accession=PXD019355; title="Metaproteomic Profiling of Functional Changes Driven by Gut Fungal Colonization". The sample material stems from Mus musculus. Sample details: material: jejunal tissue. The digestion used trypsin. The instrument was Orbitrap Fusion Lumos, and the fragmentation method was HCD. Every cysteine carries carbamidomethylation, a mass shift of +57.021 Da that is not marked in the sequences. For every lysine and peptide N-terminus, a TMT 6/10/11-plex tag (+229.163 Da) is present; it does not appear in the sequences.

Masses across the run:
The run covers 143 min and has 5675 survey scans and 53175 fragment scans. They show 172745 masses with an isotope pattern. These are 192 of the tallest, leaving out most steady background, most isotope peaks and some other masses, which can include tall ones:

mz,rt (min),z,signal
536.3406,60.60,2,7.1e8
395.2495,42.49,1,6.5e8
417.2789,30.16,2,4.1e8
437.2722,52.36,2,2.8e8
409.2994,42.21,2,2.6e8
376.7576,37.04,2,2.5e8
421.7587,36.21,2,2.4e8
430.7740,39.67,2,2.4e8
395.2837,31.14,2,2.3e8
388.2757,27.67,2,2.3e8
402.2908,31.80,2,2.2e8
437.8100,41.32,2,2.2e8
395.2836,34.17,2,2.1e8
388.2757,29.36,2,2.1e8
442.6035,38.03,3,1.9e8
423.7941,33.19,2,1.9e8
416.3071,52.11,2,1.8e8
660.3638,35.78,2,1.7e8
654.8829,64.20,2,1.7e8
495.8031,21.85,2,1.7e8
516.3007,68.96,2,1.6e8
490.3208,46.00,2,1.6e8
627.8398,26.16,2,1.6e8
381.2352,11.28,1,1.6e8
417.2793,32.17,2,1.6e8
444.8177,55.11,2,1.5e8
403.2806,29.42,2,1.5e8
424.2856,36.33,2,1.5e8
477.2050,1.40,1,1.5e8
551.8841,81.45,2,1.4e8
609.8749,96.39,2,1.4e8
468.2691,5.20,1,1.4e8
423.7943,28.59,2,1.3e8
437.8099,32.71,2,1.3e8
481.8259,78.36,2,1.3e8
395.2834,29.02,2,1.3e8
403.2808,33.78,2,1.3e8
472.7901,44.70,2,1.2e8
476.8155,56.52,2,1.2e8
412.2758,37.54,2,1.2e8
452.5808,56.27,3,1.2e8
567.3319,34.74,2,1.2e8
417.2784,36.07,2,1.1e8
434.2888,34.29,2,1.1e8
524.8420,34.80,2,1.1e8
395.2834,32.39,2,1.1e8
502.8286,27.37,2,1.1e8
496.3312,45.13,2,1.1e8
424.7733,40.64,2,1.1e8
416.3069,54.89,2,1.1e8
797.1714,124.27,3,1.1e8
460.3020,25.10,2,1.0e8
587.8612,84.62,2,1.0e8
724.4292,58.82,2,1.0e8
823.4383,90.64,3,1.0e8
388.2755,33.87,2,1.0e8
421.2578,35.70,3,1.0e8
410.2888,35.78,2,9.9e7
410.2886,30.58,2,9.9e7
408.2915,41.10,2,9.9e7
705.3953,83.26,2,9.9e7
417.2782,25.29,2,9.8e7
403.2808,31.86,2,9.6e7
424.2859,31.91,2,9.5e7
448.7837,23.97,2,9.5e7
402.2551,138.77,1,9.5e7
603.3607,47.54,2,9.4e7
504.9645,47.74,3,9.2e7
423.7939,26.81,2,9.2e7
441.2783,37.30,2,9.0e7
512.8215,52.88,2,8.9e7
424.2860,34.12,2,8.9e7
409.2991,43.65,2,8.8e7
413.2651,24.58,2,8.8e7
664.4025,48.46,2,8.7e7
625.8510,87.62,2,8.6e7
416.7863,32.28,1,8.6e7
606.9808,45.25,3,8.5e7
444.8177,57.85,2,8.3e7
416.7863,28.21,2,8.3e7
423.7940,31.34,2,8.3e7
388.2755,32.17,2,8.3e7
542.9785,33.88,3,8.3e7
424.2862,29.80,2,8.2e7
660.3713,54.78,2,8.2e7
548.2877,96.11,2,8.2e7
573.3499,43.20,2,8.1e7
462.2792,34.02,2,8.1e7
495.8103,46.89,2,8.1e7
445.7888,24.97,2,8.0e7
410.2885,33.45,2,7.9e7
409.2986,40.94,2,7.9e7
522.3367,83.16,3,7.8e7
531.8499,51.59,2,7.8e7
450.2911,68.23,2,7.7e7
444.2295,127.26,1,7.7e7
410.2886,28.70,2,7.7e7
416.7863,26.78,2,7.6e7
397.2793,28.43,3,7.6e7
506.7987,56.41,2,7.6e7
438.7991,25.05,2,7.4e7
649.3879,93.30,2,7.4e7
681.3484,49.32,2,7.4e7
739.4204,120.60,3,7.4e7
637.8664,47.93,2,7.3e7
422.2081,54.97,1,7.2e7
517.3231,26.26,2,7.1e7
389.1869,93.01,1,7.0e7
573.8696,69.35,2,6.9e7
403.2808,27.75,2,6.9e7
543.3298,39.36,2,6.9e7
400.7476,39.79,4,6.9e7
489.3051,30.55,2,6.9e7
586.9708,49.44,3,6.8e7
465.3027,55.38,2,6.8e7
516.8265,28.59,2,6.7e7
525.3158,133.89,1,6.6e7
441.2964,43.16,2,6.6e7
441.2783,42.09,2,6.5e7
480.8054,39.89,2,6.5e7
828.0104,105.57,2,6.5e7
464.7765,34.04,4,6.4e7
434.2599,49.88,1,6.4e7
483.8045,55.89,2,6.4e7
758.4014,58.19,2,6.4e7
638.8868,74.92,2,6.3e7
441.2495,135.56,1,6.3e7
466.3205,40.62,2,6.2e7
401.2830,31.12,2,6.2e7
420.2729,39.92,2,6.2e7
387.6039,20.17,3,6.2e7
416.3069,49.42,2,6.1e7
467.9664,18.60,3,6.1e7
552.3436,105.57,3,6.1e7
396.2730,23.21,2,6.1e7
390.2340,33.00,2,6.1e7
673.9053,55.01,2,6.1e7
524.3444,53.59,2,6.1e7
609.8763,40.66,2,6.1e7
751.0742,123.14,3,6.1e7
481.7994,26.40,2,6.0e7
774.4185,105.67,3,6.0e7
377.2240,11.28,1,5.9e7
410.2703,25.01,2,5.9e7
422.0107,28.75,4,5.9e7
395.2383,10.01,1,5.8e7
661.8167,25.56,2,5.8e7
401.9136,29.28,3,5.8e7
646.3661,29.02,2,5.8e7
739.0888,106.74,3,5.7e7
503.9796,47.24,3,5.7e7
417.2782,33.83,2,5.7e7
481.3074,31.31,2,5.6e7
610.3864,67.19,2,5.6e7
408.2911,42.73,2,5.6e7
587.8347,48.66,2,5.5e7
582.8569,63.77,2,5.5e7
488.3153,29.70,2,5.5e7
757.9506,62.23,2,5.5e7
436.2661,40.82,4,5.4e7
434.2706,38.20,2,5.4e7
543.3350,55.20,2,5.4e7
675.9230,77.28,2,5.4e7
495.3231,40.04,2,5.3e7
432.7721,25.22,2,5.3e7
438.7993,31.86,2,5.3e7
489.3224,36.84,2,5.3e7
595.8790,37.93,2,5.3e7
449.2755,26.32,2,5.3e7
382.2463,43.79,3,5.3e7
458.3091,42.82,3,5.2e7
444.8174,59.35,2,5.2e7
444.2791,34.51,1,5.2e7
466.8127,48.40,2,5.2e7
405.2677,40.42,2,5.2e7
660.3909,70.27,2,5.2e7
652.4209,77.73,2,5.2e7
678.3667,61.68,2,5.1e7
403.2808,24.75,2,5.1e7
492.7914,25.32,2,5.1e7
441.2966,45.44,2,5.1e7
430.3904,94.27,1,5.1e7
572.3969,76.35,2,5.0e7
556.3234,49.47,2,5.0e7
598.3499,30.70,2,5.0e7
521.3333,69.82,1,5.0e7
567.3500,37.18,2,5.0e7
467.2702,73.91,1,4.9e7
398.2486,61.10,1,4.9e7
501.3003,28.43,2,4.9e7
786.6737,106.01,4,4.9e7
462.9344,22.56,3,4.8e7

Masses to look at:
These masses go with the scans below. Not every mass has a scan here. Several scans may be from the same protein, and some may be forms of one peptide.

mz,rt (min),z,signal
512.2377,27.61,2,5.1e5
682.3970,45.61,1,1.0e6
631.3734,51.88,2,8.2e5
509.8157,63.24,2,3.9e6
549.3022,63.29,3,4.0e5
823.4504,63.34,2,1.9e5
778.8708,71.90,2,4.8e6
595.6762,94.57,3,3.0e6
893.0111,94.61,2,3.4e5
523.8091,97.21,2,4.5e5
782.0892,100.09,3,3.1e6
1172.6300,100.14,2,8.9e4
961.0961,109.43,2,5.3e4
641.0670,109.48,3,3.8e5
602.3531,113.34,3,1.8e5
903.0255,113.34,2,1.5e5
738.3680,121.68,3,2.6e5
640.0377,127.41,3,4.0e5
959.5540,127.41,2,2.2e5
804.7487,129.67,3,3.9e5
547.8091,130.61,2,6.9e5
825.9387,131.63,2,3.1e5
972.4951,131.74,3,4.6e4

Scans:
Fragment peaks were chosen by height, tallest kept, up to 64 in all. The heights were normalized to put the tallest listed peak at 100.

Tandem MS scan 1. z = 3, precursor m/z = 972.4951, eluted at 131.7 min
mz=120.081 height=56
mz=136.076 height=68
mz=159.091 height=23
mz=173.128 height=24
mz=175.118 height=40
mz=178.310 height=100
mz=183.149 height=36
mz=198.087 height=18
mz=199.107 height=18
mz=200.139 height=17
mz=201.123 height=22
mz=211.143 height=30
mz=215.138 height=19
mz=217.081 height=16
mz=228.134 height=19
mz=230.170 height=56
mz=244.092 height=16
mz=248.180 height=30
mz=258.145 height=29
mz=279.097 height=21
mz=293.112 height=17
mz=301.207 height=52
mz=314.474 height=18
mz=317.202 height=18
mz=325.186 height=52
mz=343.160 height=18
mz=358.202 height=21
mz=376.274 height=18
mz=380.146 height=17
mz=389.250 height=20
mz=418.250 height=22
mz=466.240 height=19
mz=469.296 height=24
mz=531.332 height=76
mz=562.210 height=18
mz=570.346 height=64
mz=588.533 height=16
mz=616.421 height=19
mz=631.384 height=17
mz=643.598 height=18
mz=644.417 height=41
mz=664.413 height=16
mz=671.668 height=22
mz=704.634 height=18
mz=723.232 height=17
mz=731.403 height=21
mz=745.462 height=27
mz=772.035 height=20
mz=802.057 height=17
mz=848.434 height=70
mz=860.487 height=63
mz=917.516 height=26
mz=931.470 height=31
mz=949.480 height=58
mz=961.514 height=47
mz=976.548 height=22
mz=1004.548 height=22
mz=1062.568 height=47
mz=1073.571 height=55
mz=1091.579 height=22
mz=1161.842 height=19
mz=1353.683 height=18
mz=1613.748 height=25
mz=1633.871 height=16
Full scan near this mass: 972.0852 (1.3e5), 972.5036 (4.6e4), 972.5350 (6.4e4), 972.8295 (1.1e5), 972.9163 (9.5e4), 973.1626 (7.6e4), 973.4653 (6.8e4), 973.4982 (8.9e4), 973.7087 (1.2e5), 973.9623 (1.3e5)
Peak identities: 175.12 [y1]; 389.25 [y3]; 731.40 [y6]; 961.51 [y8]; 301.21 [b1]; 469.30 [b3]; 570.35 [b4]; 848.43 [b6]; 949.48 [b7]; 1062.57 [b8]; 931.47 [b7-18]; 343.16 [int. VNE]; 380.15 [int. TYD]; 136.08 [imm Y]; 230.17 [tag ion]
Candidate: APATYDTLLQMEYLDMVVNETLR
Certainty: strong, 90%
Protein: Cytochrome P450 3A13 (Cyp3a13, Q64464)

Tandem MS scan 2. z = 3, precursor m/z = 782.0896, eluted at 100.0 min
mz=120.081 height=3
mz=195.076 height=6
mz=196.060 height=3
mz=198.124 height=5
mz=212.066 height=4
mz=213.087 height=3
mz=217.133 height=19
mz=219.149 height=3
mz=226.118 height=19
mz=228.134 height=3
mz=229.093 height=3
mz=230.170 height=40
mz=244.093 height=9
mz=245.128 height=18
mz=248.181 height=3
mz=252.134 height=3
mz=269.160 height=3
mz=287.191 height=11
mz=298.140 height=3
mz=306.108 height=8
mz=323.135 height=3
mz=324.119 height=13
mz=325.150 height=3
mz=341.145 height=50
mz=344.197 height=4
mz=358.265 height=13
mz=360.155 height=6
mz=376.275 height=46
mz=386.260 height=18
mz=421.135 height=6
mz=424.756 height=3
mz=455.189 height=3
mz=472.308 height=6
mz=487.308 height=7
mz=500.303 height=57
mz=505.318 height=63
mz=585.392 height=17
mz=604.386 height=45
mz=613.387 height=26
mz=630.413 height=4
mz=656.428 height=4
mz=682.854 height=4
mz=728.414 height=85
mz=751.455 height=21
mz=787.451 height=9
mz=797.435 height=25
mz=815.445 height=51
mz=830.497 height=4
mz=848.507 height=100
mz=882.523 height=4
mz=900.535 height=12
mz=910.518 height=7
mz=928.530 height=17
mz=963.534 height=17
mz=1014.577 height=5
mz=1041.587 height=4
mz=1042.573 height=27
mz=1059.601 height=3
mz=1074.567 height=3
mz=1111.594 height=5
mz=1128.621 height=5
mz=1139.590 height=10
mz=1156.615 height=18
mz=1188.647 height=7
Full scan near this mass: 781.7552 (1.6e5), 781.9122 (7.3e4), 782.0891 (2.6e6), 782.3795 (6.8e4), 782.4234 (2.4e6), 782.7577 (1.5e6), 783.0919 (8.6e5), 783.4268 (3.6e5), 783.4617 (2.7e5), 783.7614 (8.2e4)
Peak identities: 376.28 [y1]; 505.32 [y2]; 604.39 [y3]; 751.46 [y4]; 848.51 [y5]; 424.76 [y5(2+)]; 963.53 [y6]; 1188.65 [y8]; 287.19 [b1]; 386.26 [b2]; 500.30 [b3]; 613.39 [b4]; 728.41 [b5]; 815.45 [b6]; 928.53 [b7]; 1042.57 [b8]; 1156.62 [b9]; 487.31 [y2-18]; 830.50 [y5-18]; 1074.57 [y7-17]; 797.44 [b6-18]; 910.52 [b7-18]; 1139.59 [b9-17]; 358.27 [a2]; 472.31 [a3]; 585.39 [a4]; 787.45 [a6]; 900.54 [a7]; 1014.58 [a8]; 1128.62 [a9]; 198.12 [int. PQ-28]; 213.09 [int. DP]; 217.13 [int. PF-28]; 226.12 [int. PQ]; 228.13 [int. NI]; 229.09 [int. NN]; 244.09 [int. QD]; 245.13 [int. PF]; 341.15 [int. PQD]; 344.20 [int. PFV]; 360.16 [int. DPF]; 455.19 [int. NPQD]; 120.08 [imm F]; 230.17 [tag ion]
Candidate: GVNIDSLNNPQDPFVEK
Certainty: very strong, 99%
Protein: Cytochrome P450 3A13 (Cyp3a13, Q64464)

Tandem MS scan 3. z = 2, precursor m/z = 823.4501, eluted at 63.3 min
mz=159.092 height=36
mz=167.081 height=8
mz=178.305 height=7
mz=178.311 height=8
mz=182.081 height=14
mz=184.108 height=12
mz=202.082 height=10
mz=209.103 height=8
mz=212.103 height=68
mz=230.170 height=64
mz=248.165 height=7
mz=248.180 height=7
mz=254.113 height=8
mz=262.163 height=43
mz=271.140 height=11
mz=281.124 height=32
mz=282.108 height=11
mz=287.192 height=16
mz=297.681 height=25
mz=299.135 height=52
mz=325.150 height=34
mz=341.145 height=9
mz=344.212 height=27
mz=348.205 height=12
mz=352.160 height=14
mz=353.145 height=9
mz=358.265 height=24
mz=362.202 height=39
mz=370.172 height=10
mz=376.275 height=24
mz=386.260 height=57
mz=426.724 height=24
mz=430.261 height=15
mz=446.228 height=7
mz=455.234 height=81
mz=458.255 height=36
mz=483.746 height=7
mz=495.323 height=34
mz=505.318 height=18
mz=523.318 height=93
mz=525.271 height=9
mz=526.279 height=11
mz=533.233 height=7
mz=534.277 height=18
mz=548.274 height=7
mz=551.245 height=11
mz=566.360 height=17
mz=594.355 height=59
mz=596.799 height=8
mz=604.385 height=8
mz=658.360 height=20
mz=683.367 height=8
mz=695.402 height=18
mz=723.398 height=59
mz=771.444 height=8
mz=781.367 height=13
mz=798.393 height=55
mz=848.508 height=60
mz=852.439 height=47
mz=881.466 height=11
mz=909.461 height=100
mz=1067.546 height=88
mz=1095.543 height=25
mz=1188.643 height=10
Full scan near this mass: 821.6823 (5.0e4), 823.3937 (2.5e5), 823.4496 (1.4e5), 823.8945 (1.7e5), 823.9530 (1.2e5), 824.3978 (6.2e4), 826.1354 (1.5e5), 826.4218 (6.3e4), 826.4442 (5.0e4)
Relative to scan 2, this peptide measures about 698.36 Da lighter. Recurring here: that scan's y1, y2, y3, y5 and y8. Shifted by that mass: scan 2's b8 to 344.21 (b1 here), b9 to 458.26 (b2 here).
Peak identities: 376.28 [y1]; 505.32 [y2]; 604.39 [y3]; 848.51 [y5]; 1188.64 [y8]; 344.21 [b1]; 458.26 [b2]; 683.37 [b4]; 798.39 [b5]; 358.27 [y1-18]; 781.37 [b5-17]; 430.26 [a2]; 230.17 [tag ion]
Candidate: NNPQDPFVEK
Certainty: very strong, 99%
Protein: Cytochrome P450 3A13 (Cyp3a13, Q64464)

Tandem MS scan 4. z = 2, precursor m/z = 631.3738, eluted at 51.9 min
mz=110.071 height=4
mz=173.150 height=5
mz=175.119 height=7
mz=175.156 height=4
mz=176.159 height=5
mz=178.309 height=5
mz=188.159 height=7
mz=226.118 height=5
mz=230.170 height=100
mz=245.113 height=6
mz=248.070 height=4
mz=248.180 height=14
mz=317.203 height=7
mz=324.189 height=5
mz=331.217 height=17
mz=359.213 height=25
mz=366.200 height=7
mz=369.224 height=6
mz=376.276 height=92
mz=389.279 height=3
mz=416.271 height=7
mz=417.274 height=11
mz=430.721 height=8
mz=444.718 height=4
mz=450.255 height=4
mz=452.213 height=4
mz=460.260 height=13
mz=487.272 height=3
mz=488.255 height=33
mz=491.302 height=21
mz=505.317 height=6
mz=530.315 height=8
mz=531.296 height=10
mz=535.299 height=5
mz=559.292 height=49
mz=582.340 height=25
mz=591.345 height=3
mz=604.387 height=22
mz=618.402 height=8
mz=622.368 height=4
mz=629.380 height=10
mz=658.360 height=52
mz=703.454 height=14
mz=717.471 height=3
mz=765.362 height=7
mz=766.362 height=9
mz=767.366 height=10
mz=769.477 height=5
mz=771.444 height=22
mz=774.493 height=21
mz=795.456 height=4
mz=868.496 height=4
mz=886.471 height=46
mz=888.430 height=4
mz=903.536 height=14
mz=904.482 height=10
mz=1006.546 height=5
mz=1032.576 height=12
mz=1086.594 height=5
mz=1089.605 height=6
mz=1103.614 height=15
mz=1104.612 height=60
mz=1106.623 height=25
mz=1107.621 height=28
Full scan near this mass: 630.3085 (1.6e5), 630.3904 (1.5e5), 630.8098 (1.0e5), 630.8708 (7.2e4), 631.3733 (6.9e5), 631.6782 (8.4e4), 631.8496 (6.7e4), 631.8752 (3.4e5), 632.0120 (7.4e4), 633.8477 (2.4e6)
Peak identities: 376.28 [y1]; 491.30 [y2]; 604.39 [y3]; 703.45 [y4]; 774.49 [y5]; 903.54 [y6]; 359.21 [b1]; 488.26 [b2]; 559.29 [b3]; 658.36 [b4]; 771.44 [b5]; 886.47 [b6]; 331.22 [a1]; 460.26 [a2]; 531.30 [a3]; 622.37 [p-18(2+)]; 230.17 [tag ion]
Candidate: EEAVIDK
Certainty: strong, 95%
Protein: All-trans-retinol 13,14-reductase (Retsat, Q64FW2) (or a close relative)

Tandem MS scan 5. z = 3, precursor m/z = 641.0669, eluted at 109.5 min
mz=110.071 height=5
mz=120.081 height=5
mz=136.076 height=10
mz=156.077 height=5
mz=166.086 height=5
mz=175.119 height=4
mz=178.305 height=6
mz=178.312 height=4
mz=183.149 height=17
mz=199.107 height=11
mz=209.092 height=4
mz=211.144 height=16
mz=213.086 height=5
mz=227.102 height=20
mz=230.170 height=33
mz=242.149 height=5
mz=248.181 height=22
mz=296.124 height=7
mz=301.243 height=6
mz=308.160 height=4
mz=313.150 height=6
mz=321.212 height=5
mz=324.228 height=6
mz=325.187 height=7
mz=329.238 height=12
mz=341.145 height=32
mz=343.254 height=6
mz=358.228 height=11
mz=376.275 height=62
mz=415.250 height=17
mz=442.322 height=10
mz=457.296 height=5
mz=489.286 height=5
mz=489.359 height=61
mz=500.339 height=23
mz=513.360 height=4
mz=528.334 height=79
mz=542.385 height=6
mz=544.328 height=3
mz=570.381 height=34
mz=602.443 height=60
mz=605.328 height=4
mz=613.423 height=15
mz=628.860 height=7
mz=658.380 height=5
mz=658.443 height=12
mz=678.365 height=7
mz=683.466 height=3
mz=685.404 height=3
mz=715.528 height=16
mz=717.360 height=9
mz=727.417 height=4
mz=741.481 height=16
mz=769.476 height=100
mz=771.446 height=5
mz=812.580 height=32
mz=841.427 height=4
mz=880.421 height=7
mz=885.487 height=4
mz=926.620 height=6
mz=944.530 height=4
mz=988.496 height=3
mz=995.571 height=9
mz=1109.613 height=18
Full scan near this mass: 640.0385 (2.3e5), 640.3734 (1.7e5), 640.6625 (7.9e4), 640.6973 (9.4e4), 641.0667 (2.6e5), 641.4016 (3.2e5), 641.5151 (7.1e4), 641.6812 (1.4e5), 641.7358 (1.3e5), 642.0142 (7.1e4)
Peak identities: 376.28 [y1]; 489.36 [y2]; 602.44 [y3]; 715.53 [y4]; 812.58 [y5]; 926.62 [y6]; 358.23 [b1]; 415.25 [b2]; 528.33 [b3]; 769.48 [b5]; 995.57 [b7]; 1109.61 [b8]; 500.34 [a3]; 741.48 [a5]; 183.15 [int. PL-28]; 199.11 [int. PE-28]; 209.09 [int. PE-18]; 211.14 [int. PL]; 227.10 [int. PE]; 242.15 [int. LQ]; 324.23 [int. PLL]; 325.19 [int. NPL]; 341.15 [int. PEN]; 230.17 [tag ion]
Candidate: QGLLQPENPLLLK
Certainty: very strong, 99%
Protein: Cytochrome P450 3A13 (Cyp3a13, Q64464)

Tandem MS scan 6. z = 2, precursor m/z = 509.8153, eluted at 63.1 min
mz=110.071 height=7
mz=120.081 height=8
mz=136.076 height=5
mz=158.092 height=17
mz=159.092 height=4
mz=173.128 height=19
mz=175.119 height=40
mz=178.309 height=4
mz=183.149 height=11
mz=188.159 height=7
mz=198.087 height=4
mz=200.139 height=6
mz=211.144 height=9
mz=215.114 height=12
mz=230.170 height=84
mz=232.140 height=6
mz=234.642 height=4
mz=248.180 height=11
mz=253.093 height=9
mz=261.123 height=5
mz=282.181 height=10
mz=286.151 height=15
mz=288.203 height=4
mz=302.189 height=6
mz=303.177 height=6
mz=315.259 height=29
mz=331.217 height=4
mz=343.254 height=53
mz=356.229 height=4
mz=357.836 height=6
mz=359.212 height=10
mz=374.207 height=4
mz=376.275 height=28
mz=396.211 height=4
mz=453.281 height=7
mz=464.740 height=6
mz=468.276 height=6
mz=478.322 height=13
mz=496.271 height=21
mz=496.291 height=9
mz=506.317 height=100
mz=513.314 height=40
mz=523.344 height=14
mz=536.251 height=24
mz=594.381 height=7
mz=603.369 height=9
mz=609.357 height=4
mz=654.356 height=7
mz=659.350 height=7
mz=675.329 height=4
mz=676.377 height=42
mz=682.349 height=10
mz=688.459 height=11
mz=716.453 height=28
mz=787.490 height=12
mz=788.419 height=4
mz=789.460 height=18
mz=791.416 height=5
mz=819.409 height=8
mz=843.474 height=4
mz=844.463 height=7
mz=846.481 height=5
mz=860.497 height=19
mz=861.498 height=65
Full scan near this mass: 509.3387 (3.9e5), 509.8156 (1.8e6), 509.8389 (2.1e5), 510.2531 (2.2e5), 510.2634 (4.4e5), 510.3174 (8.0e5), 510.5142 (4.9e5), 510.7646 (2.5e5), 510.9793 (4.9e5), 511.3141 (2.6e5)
Peak identities: 175.12 [y1]; 232.14 [y2]; 303.18 [y3]; 513.31 [y5]; 676.38 [y6]; 343.25 [b1]; 506.32 [b2]; 603.37 [b3]; 716.45 [b4]; 787.49 [b5]; 158.09 [y1-17]; 215.11 [y2-17]; 286.15 [y3-17]; 496.29 [y5-17]; 659.35 [y6-17]; 315.26 [a1]; 478.32 [a2]; 688.46 [a4]; 183.15 [int. PI-28]; 211.14 [int. PI]; 261.12 [int. YP]; 282.18 [int. PIA]; 374.21 [int. YPI]; 136.08 [imm Y]; 230.17 [tag ion]
Candidate: LYPIAGR
Certainty: very strong, 99%
Protein: Cytochrome P450 3A13 (Cyp3a13, Q64464)

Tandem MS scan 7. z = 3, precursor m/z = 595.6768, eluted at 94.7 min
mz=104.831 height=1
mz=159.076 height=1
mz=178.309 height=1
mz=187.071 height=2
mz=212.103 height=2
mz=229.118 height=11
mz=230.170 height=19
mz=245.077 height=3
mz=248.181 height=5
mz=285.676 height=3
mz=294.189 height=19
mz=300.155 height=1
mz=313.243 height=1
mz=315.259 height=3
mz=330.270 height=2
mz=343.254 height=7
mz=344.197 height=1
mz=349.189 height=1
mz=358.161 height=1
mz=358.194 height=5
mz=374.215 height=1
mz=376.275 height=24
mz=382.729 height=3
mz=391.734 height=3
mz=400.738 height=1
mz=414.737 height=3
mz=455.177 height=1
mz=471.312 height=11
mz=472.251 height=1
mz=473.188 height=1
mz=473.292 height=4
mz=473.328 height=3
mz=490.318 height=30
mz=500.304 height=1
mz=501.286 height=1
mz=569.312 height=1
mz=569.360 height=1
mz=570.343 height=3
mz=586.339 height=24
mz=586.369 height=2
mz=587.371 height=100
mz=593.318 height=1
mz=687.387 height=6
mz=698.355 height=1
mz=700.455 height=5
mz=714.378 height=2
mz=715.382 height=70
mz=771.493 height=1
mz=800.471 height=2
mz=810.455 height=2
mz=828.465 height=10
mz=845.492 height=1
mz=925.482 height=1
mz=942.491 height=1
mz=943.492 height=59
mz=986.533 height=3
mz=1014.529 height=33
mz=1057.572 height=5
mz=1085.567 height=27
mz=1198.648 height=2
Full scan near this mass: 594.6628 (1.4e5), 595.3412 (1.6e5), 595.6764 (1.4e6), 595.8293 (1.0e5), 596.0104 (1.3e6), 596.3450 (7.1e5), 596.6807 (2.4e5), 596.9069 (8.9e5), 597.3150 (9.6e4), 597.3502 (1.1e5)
Peak identities: 376.28 [y1]; 490.32 [y2]; 587.37 [y3]; 294.19 [y3(2+)]; 700.46 [y4]; 771.49 [y5]; 343.25 [b1]; 471.31 [b2]; 586.34 [b3]; 715.38 [b4]; 828.47 [b5]; 943.49 [b6]; 1014.53 [b7]; 1085.57 [b8]; 1198.65 [b9]; 473.29 [y2-17]; 569.36 [y3-18]; 570.34 [y3-17]; 285.68 [y3-17(2+)]; 569.31 [b3-17]; 698.36 [b4-17]; 810.46 [b5-18]; 925.48 [b6-18]; 315.26 [a1]; 687.39 [a4]; 800.47 [a5]; 986.53 [a7]; 1057.57 [a8]; 159.08 [int. DA-28]; 187.07 [int. DA]; 212.10 [int. PN]; 229.12 [int. ID]; 245.08 [int. DE]; 300.16 [int. IDA]; 358.16 [int. DEI]; 473.19 [int. DEID]; 230.17 [tag ion]
Candidate: LQDEIDAALPNK
Certainty: very strong, 99%
Protein: Cytochrome P450 3A13 (Cyp3a13, Q64464)

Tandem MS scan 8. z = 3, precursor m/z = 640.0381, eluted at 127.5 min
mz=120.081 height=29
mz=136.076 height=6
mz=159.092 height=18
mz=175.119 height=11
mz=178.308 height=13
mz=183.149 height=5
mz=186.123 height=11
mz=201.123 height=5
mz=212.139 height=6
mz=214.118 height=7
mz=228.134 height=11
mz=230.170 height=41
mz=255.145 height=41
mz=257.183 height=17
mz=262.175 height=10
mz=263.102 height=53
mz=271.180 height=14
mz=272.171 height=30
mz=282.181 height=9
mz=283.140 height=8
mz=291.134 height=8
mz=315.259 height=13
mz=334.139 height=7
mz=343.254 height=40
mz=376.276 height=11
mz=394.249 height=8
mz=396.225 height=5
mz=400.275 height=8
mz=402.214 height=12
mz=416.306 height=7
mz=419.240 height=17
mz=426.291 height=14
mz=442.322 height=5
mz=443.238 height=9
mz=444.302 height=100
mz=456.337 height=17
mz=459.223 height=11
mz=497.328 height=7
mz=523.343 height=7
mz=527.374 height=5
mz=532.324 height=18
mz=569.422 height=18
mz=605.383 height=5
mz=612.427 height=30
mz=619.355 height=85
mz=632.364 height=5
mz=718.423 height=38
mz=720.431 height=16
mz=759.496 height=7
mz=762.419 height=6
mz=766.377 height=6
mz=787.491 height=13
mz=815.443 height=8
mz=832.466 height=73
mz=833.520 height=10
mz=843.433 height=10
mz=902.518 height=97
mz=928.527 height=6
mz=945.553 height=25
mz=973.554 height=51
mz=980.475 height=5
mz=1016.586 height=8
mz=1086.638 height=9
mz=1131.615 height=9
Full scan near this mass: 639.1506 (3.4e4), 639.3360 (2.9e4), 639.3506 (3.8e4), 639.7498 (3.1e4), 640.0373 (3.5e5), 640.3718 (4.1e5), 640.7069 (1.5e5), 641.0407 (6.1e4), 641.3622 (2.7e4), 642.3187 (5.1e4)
Peak identities: 175.12 [y1]; 272.17 [y2]; 419.24 [y3]; 532.32 [y4]; 619.36 [y5]; 718.42 [y6]; 832.47 [y7]; 945.55 [y8]; 1016.59 [y9]; 1131.62 [y10]; 343.25 [b1]; 444.30 [b2]; 787.49 [b5]; 902.52 [b6]; 973.55 [b7]; 1086.64 [b8]; 255.15 [y2-17]; 402.21 [y3-17]; 815.44 [y7-17]; 928.53 [y8-17]; 426.29 [b2-18]; 523.34 [b3-18]; 315.26 [a1]; 416.31 [a2]; 759.50 [a5]; 186.12 [int. NV-28]; 201.12 [int. SL]; 214.12 [int. NV]; 228.13 [int. LN]; 263.10 [int. FD]; 334.14 [int. FDA]; 459.22 [int. PVFD]; 120.08 [imm F]; 230.17 [tag ion]
Candidate: LTPVFDALNVSLFPR
Certainty: very strong, 99%
Protein: Cytochrome P450 3A13 (Cyp3a13, Q64464)

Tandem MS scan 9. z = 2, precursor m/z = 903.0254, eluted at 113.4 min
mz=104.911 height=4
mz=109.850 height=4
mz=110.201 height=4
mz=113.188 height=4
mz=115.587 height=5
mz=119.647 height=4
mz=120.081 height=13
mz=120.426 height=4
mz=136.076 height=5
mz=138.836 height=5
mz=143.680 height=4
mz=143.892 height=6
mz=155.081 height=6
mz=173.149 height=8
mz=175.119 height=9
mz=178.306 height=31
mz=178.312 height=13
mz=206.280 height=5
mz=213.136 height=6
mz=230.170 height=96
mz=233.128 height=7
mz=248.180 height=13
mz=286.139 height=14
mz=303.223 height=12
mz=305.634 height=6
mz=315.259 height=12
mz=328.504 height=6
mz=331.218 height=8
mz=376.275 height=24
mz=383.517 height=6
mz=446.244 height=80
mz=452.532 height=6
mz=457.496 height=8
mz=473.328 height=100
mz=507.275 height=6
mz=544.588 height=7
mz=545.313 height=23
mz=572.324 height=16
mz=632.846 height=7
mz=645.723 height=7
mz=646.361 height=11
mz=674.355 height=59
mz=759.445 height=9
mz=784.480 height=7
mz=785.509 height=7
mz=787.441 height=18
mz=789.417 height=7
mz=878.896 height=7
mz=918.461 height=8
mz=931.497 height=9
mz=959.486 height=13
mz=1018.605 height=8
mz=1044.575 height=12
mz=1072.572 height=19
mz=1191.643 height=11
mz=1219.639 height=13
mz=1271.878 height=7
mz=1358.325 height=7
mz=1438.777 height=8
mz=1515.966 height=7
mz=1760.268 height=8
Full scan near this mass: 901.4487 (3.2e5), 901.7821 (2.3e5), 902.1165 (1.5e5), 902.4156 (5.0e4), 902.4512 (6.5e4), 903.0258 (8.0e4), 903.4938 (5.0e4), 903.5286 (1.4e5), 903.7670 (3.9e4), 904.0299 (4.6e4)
Peak identities: 376.28 [y1]; 473.33 [y2]; 1018.61 [y7]; 331.22 [b1]; 446.24 [b2]; 545.31 [b3]; 674.36 [b4]; 787.44 [b5]; 959.49 [b7]; 1072.57 [b8]; 1219.64 [b9]; 303.22 [a1]; 646.36 [a4]; 759.45 [a5]; 931.50 [a7]; 1044.58 [a8]; 1191.64 [a9]; 286.14 [int. IN(+0.98)G]; 120.08 [imm F]; 230.17 [tag ion]
Candidate: TDVEIN(+0.98)GLFIPK
Certainty: strong, 90%
Protein: Cytochrome P450 3A13 (Cyp3a13, Q64464)

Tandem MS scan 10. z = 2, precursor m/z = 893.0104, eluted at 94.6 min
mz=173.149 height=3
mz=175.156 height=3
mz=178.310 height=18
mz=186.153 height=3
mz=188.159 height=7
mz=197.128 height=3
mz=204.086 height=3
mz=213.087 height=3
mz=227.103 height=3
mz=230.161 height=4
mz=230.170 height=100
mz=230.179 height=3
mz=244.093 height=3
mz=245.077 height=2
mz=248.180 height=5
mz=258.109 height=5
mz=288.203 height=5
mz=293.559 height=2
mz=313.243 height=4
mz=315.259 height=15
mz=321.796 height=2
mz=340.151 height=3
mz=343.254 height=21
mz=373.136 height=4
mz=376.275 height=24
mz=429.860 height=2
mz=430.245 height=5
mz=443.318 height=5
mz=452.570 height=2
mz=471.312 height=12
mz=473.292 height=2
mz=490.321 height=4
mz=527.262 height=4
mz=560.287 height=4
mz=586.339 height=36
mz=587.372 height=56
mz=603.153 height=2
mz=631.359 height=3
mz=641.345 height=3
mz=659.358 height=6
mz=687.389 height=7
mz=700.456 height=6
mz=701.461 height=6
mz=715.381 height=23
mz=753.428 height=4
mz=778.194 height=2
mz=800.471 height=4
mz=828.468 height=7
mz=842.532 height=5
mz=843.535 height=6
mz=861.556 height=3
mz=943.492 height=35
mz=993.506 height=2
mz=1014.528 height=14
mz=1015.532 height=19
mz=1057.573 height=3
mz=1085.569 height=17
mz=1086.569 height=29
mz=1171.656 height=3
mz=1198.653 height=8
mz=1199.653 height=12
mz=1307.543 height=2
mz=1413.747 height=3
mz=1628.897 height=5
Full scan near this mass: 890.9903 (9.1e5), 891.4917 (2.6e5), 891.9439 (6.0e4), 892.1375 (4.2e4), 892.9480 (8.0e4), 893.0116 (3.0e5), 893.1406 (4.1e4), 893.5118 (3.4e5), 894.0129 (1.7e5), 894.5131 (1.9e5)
Same neutral mass as scan 7, at another charge and at about the same time. Recurring here: scan 7's b6, b7, b8, b9, y1, y2, y3 and y4.
Peak identities: 376.28 [y1]; 490.32 [y2]; 587.37 [y3]; 700.46 [y4]; 842.53 [y6]; 343.25 [b1]; 471.31 [b2]; 586.34 [b3]; 715.38 [b4]; 828.47 [b5]; 943.49 [b6]; 1014.53 [b7]; 1085.57 [b8]; 1198.65 [b9]; 473.29 [y2-17]; 315.26 [a1]; 443.32 [a2]; 687.39 [a4]; 800.47 [a5]; 1057.57 [a8]; 244.09 [int. QD]; 245.08 [int. DE]; 258.11 [int. DAA]; 373.14 [int. QDE]; 230.17 [tag ion]
Candidate: LQDEIDAALPNK
Certainty: very strong, 99%
Protein: Cytochrome P450 3A13 (Cyp3a13, Q64464)

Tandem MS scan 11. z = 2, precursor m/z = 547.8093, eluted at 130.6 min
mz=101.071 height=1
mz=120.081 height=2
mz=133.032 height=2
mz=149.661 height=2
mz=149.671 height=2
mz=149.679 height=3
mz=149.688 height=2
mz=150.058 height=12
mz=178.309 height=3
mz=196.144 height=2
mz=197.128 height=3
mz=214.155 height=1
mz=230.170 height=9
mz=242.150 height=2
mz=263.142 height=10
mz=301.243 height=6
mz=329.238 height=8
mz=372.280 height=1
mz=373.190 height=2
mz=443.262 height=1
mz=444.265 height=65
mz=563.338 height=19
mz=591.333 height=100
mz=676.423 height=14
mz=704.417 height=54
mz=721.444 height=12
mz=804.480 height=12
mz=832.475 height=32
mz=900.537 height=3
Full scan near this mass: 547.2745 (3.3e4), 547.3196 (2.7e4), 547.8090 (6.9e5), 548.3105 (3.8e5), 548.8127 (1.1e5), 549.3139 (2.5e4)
Peak identities: 150.06 [y1]; 263.14 [y2]; 329.24 [b1]; 444.27 [b2]; 591.33 [b3]; 704.42 [b4]; 832.48 [b5]; 373.19 [y3-18]; 301.24 [a1]; 563.34 [a3]; 676.42 [a4]; 804.48 [a5]; 214.16 [int. LQ-28]; 242.15 [int. LQ]; 101.07 [imm Q]; 120.08 [imm F]; 230.17 [tag ion]
Candidate: VDFLQLM
Certainty: very strong, 99%
Protein: Cytochrome P450 3A13 (Cyp3a13, Q64464) (or a close relative)

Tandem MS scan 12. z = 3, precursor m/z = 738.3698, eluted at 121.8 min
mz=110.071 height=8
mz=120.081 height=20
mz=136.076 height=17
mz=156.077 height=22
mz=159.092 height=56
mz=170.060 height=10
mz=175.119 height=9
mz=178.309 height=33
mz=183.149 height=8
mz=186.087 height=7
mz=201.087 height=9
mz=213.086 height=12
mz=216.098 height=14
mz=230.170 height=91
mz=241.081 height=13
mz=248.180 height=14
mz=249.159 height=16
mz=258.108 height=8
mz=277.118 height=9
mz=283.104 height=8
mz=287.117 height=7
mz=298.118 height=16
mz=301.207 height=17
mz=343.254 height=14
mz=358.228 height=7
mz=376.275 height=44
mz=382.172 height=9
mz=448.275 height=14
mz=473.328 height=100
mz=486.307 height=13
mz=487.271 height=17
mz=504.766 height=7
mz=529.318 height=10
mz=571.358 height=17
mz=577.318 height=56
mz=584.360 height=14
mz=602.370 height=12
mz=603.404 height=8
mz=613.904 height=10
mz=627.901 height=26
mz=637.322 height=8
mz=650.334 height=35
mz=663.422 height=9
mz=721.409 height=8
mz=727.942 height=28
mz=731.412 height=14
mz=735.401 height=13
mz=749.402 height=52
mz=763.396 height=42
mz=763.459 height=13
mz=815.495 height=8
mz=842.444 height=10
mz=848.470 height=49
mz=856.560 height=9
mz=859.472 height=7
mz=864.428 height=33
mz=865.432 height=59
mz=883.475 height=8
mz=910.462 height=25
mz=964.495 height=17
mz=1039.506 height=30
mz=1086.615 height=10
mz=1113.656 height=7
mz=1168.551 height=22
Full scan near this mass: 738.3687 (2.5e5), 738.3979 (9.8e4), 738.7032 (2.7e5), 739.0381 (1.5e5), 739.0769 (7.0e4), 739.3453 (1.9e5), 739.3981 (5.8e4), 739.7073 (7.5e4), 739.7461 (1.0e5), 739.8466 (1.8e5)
Peak identities: 376.28 [y1]; 473.33 [y2]; 602.37 [y3]; 731.41 [y4]; 859.47 [y5]; 301.21 [b1]; 448.28 [b2]; 577.32 [b3]; 763.40 [b4]; 910.46 [b5]; 1039.51 [b6]; 1168.55 [b7]; 584.36 [y3-18]; 842.44 [y5-17]; 735.40 [a4]; 120.08 [imm F]; 159.09 [imm W]; 230.17 [tag ion]
Candidate: AFEWFEEWQEEPK
Certainty: very strong, 99%
Protein: All-trans-retinol 13,14-reductase (Retsat, Q64FW2)

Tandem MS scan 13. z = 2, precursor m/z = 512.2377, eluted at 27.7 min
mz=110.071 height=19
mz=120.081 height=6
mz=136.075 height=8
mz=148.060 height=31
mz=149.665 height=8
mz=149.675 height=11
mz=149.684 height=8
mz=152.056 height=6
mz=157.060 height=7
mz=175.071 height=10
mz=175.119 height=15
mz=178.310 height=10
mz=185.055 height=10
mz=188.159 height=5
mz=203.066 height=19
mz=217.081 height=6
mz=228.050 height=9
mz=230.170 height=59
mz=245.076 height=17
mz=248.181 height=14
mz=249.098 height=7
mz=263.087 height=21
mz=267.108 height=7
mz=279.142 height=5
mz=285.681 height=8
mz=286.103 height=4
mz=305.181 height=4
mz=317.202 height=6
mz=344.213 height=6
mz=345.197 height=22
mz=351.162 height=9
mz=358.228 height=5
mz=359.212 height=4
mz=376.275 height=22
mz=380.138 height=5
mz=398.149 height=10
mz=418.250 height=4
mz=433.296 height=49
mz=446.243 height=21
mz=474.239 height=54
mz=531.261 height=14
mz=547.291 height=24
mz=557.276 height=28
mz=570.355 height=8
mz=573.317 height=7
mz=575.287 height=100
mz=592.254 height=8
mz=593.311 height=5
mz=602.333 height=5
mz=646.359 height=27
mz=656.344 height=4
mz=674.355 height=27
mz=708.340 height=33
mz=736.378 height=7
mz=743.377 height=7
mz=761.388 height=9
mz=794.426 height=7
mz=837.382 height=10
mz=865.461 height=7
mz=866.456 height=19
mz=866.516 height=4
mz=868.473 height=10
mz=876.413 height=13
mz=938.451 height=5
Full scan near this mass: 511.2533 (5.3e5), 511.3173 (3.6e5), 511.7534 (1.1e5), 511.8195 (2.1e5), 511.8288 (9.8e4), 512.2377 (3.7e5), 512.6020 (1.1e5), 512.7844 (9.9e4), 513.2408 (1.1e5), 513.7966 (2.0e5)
Peak identities: 148.06 [y1]; 263.09 [y2]; 345.20 [b1]; 474.24 [b2]; 575.29 [b3]; 674.36 [b4]; 761.39 [b5]; 876.41 [b6]; 245.08 [y2-18]; 557.28 [b3-18]; 656.34 [b4-18]; 743.38 [b5-18]; 317.20 [a1]; 446.24 [a2]; 547.29 [a3]; 646.36 [a4]; 175.07 [int. SD-28]; 185.06 [int. SD-18]; 203.07 [int. SD]; 230.17 [tag ion]
Candidate: DETVSDE
Certainty: strong, 95%
Protein: Cytochrome P450 3A13 (Cyp3a13, Q64464)

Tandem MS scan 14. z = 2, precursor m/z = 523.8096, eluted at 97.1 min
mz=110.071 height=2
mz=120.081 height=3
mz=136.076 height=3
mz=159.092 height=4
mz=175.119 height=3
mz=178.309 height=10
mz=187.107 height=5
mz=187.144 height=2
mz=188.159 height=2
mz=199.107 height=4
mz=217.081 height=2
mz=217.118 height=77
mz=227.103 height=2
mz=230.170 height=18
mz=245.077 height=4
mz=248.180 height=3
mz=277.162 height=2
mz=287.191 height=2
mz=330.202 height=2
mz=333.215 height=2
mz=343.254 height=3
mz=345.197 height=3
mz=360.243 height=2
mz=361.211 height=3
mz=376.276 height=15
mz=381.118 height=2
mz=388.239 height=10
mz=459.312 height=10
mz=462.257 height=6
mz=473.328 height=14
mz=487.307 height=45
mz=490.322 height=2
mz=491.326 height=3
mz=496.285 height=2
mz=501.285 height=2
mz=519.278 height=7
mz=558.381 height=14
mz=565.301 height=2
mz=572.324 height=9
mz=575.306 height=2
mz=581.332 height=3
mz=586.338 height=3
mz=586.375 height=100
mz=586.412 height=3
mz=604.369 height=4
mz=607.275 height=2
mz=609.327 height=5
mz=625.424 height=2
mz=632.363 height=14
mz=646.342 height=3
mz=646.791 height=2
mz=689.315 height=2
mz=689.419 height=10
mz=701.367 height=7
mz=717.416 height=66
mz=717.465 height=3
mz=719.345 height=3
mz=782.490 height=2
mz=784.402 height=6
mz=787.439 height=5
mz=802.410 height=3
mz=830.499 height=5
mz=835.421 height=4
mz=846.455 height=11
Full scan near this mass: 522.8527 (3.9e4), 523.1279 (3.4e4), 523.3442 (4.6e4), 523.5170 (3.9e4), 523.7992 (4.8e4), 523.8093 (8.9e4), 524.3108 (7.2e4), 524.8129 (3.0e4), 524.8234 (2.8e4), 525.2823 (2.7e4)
Peak identities: 217.12 [y2]; 330.20 [y3]; 287.19 [b1]; 388.24 [b2]; 487.31 [b3]; 586.38 [b4]; 717.42 [b5]; 830.50 [b6]; 199.11 [y2-18]; 360.24 [a2]; 459.31 [a3]; 558.38 [a4]; 689.42 [a5]; 230.17 [tag ion]
Candidate: GTVVMIPT
Certainty: very strong, 98%
Protein: Cytochrome P450 3A13 (Cyp3a13, Q64464)

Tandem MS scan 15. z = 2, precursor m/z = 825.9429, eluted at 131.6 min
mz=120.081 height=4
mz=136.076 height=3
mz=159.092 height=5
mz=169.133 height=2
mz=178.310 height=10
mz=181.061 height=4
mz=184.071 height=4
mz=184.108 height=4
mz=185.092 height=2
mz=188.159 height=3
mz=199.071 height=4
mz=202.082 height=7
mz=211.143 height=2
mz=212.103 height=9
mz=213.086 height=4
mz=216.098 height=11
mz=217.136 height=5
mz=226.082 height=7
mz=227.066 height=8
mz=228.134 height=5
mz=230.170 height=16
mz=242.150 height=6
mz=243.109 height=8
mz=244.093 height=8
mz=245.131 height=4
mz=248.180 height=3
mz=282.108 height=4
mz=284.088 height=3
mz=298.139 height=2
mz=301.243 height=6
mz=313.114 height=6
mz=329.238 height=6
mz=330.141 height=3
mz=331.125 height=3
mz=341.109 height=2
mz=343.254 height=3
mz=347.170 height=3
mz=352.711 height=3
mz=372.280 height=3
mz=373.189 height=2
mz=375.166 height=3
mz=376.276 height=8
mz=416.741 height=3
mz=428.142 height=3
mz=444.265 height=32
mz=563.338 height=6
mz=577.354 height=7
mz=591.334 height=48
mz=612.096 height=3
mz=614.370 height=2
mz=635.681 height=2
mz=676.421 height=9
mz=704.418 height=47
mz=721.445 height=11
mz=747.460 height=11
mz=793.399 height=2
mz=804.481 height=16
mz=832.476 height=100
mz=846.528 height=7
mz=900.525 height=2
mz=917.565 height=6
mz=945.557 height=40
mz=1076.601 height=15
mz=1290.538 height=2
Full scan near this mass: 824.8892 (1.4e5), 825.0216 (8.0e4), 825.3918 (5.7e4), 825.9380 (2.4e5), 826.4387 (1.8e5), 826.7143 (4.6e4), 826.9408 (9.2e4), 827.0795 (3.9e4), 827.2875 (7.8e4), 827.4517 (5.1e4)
Compared with scan 11, the neutral mass is about 556.27 Da heavier. Recurring here: scan 11's b1, b2, b3, b4 and b5.
Peak identities: 329.24 [b1]; 444.27 [b2]; 591.33 [b3]; 704.42 [b4]; 832.48 [b5]; 945.56 [b6]; 1076.60 [b7]; 243.11 [y2-18]; 244.09 [y2-17]; 330.14 [y3-18]; 331.13 [y3-17]; 301.24 [a1]; 563.34 [a3]; 676.42 [a4]; 804.48 [a5]; 917.57 [a6]; 184.07 [int. NS-18]; 202.08 [int. NS]; 216.10 [int. SQ]; 217.14 [int. LM-28]; 228.13 [int. IN]; 242.15 [int. LQ]; 245.13 [int. LM]; 373.19 [int. QLM]; 120.08 [imm F]; 230.17 [tag ion]
Candidate: VDFLQLMINSQN
Certainty: very strong, 98%
Protein: Cytochrome P450 3A13 (Cyp3a13, Q64464)

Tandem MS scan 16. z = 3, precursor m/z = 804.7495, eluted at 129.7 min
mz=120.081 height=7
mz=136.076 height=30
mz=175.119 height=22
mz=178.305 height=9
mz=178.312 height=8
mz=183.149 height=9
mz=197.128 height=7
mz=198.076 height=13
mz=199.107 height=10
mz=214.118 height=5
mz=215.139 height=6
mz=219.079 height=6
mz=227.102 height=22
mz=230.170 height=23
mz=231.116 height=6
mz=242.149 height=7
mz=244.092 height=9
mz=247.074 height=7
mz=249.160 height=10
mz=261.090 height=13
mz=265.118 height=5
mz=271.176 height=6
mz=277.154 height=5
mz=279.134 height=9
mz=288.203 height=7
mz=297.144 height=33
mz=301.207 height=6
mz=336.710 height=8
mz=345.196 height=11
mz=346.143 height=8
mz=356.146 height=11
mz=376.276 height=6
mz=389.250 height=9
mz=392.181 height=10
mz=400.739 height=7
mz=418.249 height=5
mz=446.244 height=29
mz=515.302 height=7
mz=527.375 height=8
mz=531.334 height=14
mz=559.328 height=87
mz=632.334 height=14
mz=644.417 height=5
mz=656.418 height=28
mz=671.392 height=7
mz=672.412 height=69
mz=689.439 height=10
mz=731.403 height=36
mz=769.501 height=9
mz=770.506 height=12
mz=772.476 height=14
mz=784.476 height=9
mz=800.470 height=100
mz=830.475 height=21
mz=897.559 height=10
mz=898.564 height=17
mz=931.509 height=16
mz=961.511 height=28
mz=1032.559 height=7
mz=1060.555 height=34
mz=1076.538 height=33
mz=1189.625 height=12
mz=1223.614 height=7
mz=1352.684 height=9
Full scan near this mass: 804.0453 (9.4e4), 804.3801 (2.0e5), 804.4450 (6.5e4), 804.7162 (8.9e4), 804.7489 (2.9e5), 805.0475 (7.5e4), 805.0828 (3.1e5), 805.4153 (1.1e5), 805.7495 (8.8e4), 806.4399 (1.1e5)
Relative to scan 1, this peptide measures about 503.24 Da lighter. The peaks in common include that scan's y1, y3, y6 and y8. Moved by the same mass: scan 1's b6 to 345.20 (b1 here), b7 to 446.24 (b2 here), b8 to 559.33 (b3 here).
Peak identities: 175.12 [y1]; 288.20 [y2]; 389.25 [y3]; 632.33 [y5]; 731.40 [y6]; 830.48 [y7]; 961.51 [y8]; 1076.54 [y9]; 1189.63 [y10]; 1352.68 [y11]; 345.20 [b1]; 446.24 [b2]; 559.33 [b3]; 672.41 [b4]; 800.47 [b5]; 931.51 [b6]; 1060.56 [b7]; 1223.61 [b8]; 271.18 [y2-17]; 418.25 [a2]; 531.33 [a3]; 644.42 [a4]; 772.48 [a5]; 1032.56 [a7]; 197.13 [int. TL-18]; 214.12 [int. VN]; 215.14 [int. TL]; 219.08 [int. DM-28]; 231.12 [int. MV]; 242.15 [int. LQ]; 244.09 [int. NE]; 247.07 [int. DM]; 249.16 [int. YL-28]; 261.09 [int. ME]; 277.15 [int. YL]; 346.14 [int. DMV]; 392.18 [int. YLD]; 136.08 [imm Y]; 230.17 [tag ion]
Candidate: DTLLQMEYLDMVVNETLR
Certainty: very strong, 99%
Protein: Cytochrome P450 3A13 (Cyp3a13, Q64464)

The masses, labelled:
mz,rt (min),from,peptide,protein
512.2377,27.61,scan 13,DETVSDE,Cyp3a13
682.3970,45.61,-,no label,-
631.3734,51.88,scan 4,EEAVIDK,Retsat (or a close relative)
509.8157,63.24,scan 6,LYPIAGR,Cyp3a13
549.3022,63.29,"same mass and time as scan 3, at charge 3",NNPQDPFVEK,Cyp3a13
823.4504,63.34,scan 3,NNPQDPFVEK,Cyp3a13
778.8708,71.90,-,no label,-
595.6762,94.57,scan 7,LQDEIDAALPNK,Cyp3a13
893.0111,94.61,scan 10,LQDEIDAALPNK,Cyp3a13
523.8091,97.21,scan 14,GTVVMIPT,Cyp3a13
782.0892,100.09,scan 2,GVNIDSLNNPQDPFVEK,Cyp3a13
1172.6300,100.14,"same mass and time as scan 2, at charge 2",GVNIDSLNNPQDPFVEK,Cyp3a13
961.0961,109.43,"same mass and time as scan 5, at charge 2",QGLLQPENPLLLK,Cyp3a13
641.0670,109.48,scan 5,QGLLQPENPLLLK,Cyp3a13
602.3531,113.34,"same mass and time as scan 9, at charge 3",TDVEIN(+0.98)GLFIPK,Cyp3a13
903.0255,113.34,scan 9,TDVEIN(+0.98)GLFIPK,Cyp3a13
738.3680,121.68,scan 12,AFEWFEEWQEEPK,Retsat
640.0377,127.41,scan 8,LTPVFDALNVSLFPR,Cyp3a13
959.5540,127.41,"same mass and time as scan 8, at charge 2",LTPVFDALNVSLFPR,Cyp3a13
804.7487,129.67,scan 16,DTLLQMEYLDMVVNETLR,Cyp3a13
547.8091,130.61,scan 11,VDFLQLM,Cyp3a13 (or a close relative)
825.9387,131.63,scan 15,VDFLQLMINSQN,Cyp3a13
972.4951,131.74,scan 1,APATYDTLLQMEYLDMVVNETLR,Cyp3a13

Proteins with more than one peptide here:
- Scans 1, 2, 3, 5, 6, 7, 8, 9, 10, 11, 13, 14, 15 and 16: 13 peptides of Cytochrome P450 3A13 (Cyp3a13, Q64464). These scans cover residues 190-206, 229-243, 269-280, 331-372, 379-398, 480-492 and 497-503 of its 503 residues. 1 of the peptides could also come from a close relative.
- Scans 4 and 12: 2 peptides of All-trans-retinol 13,14-reductase (Retsat, Q64FW2). These scans cover residues 186-192 and 466-478 of its 609 residues. 1 of the peptides could also come from a close relative.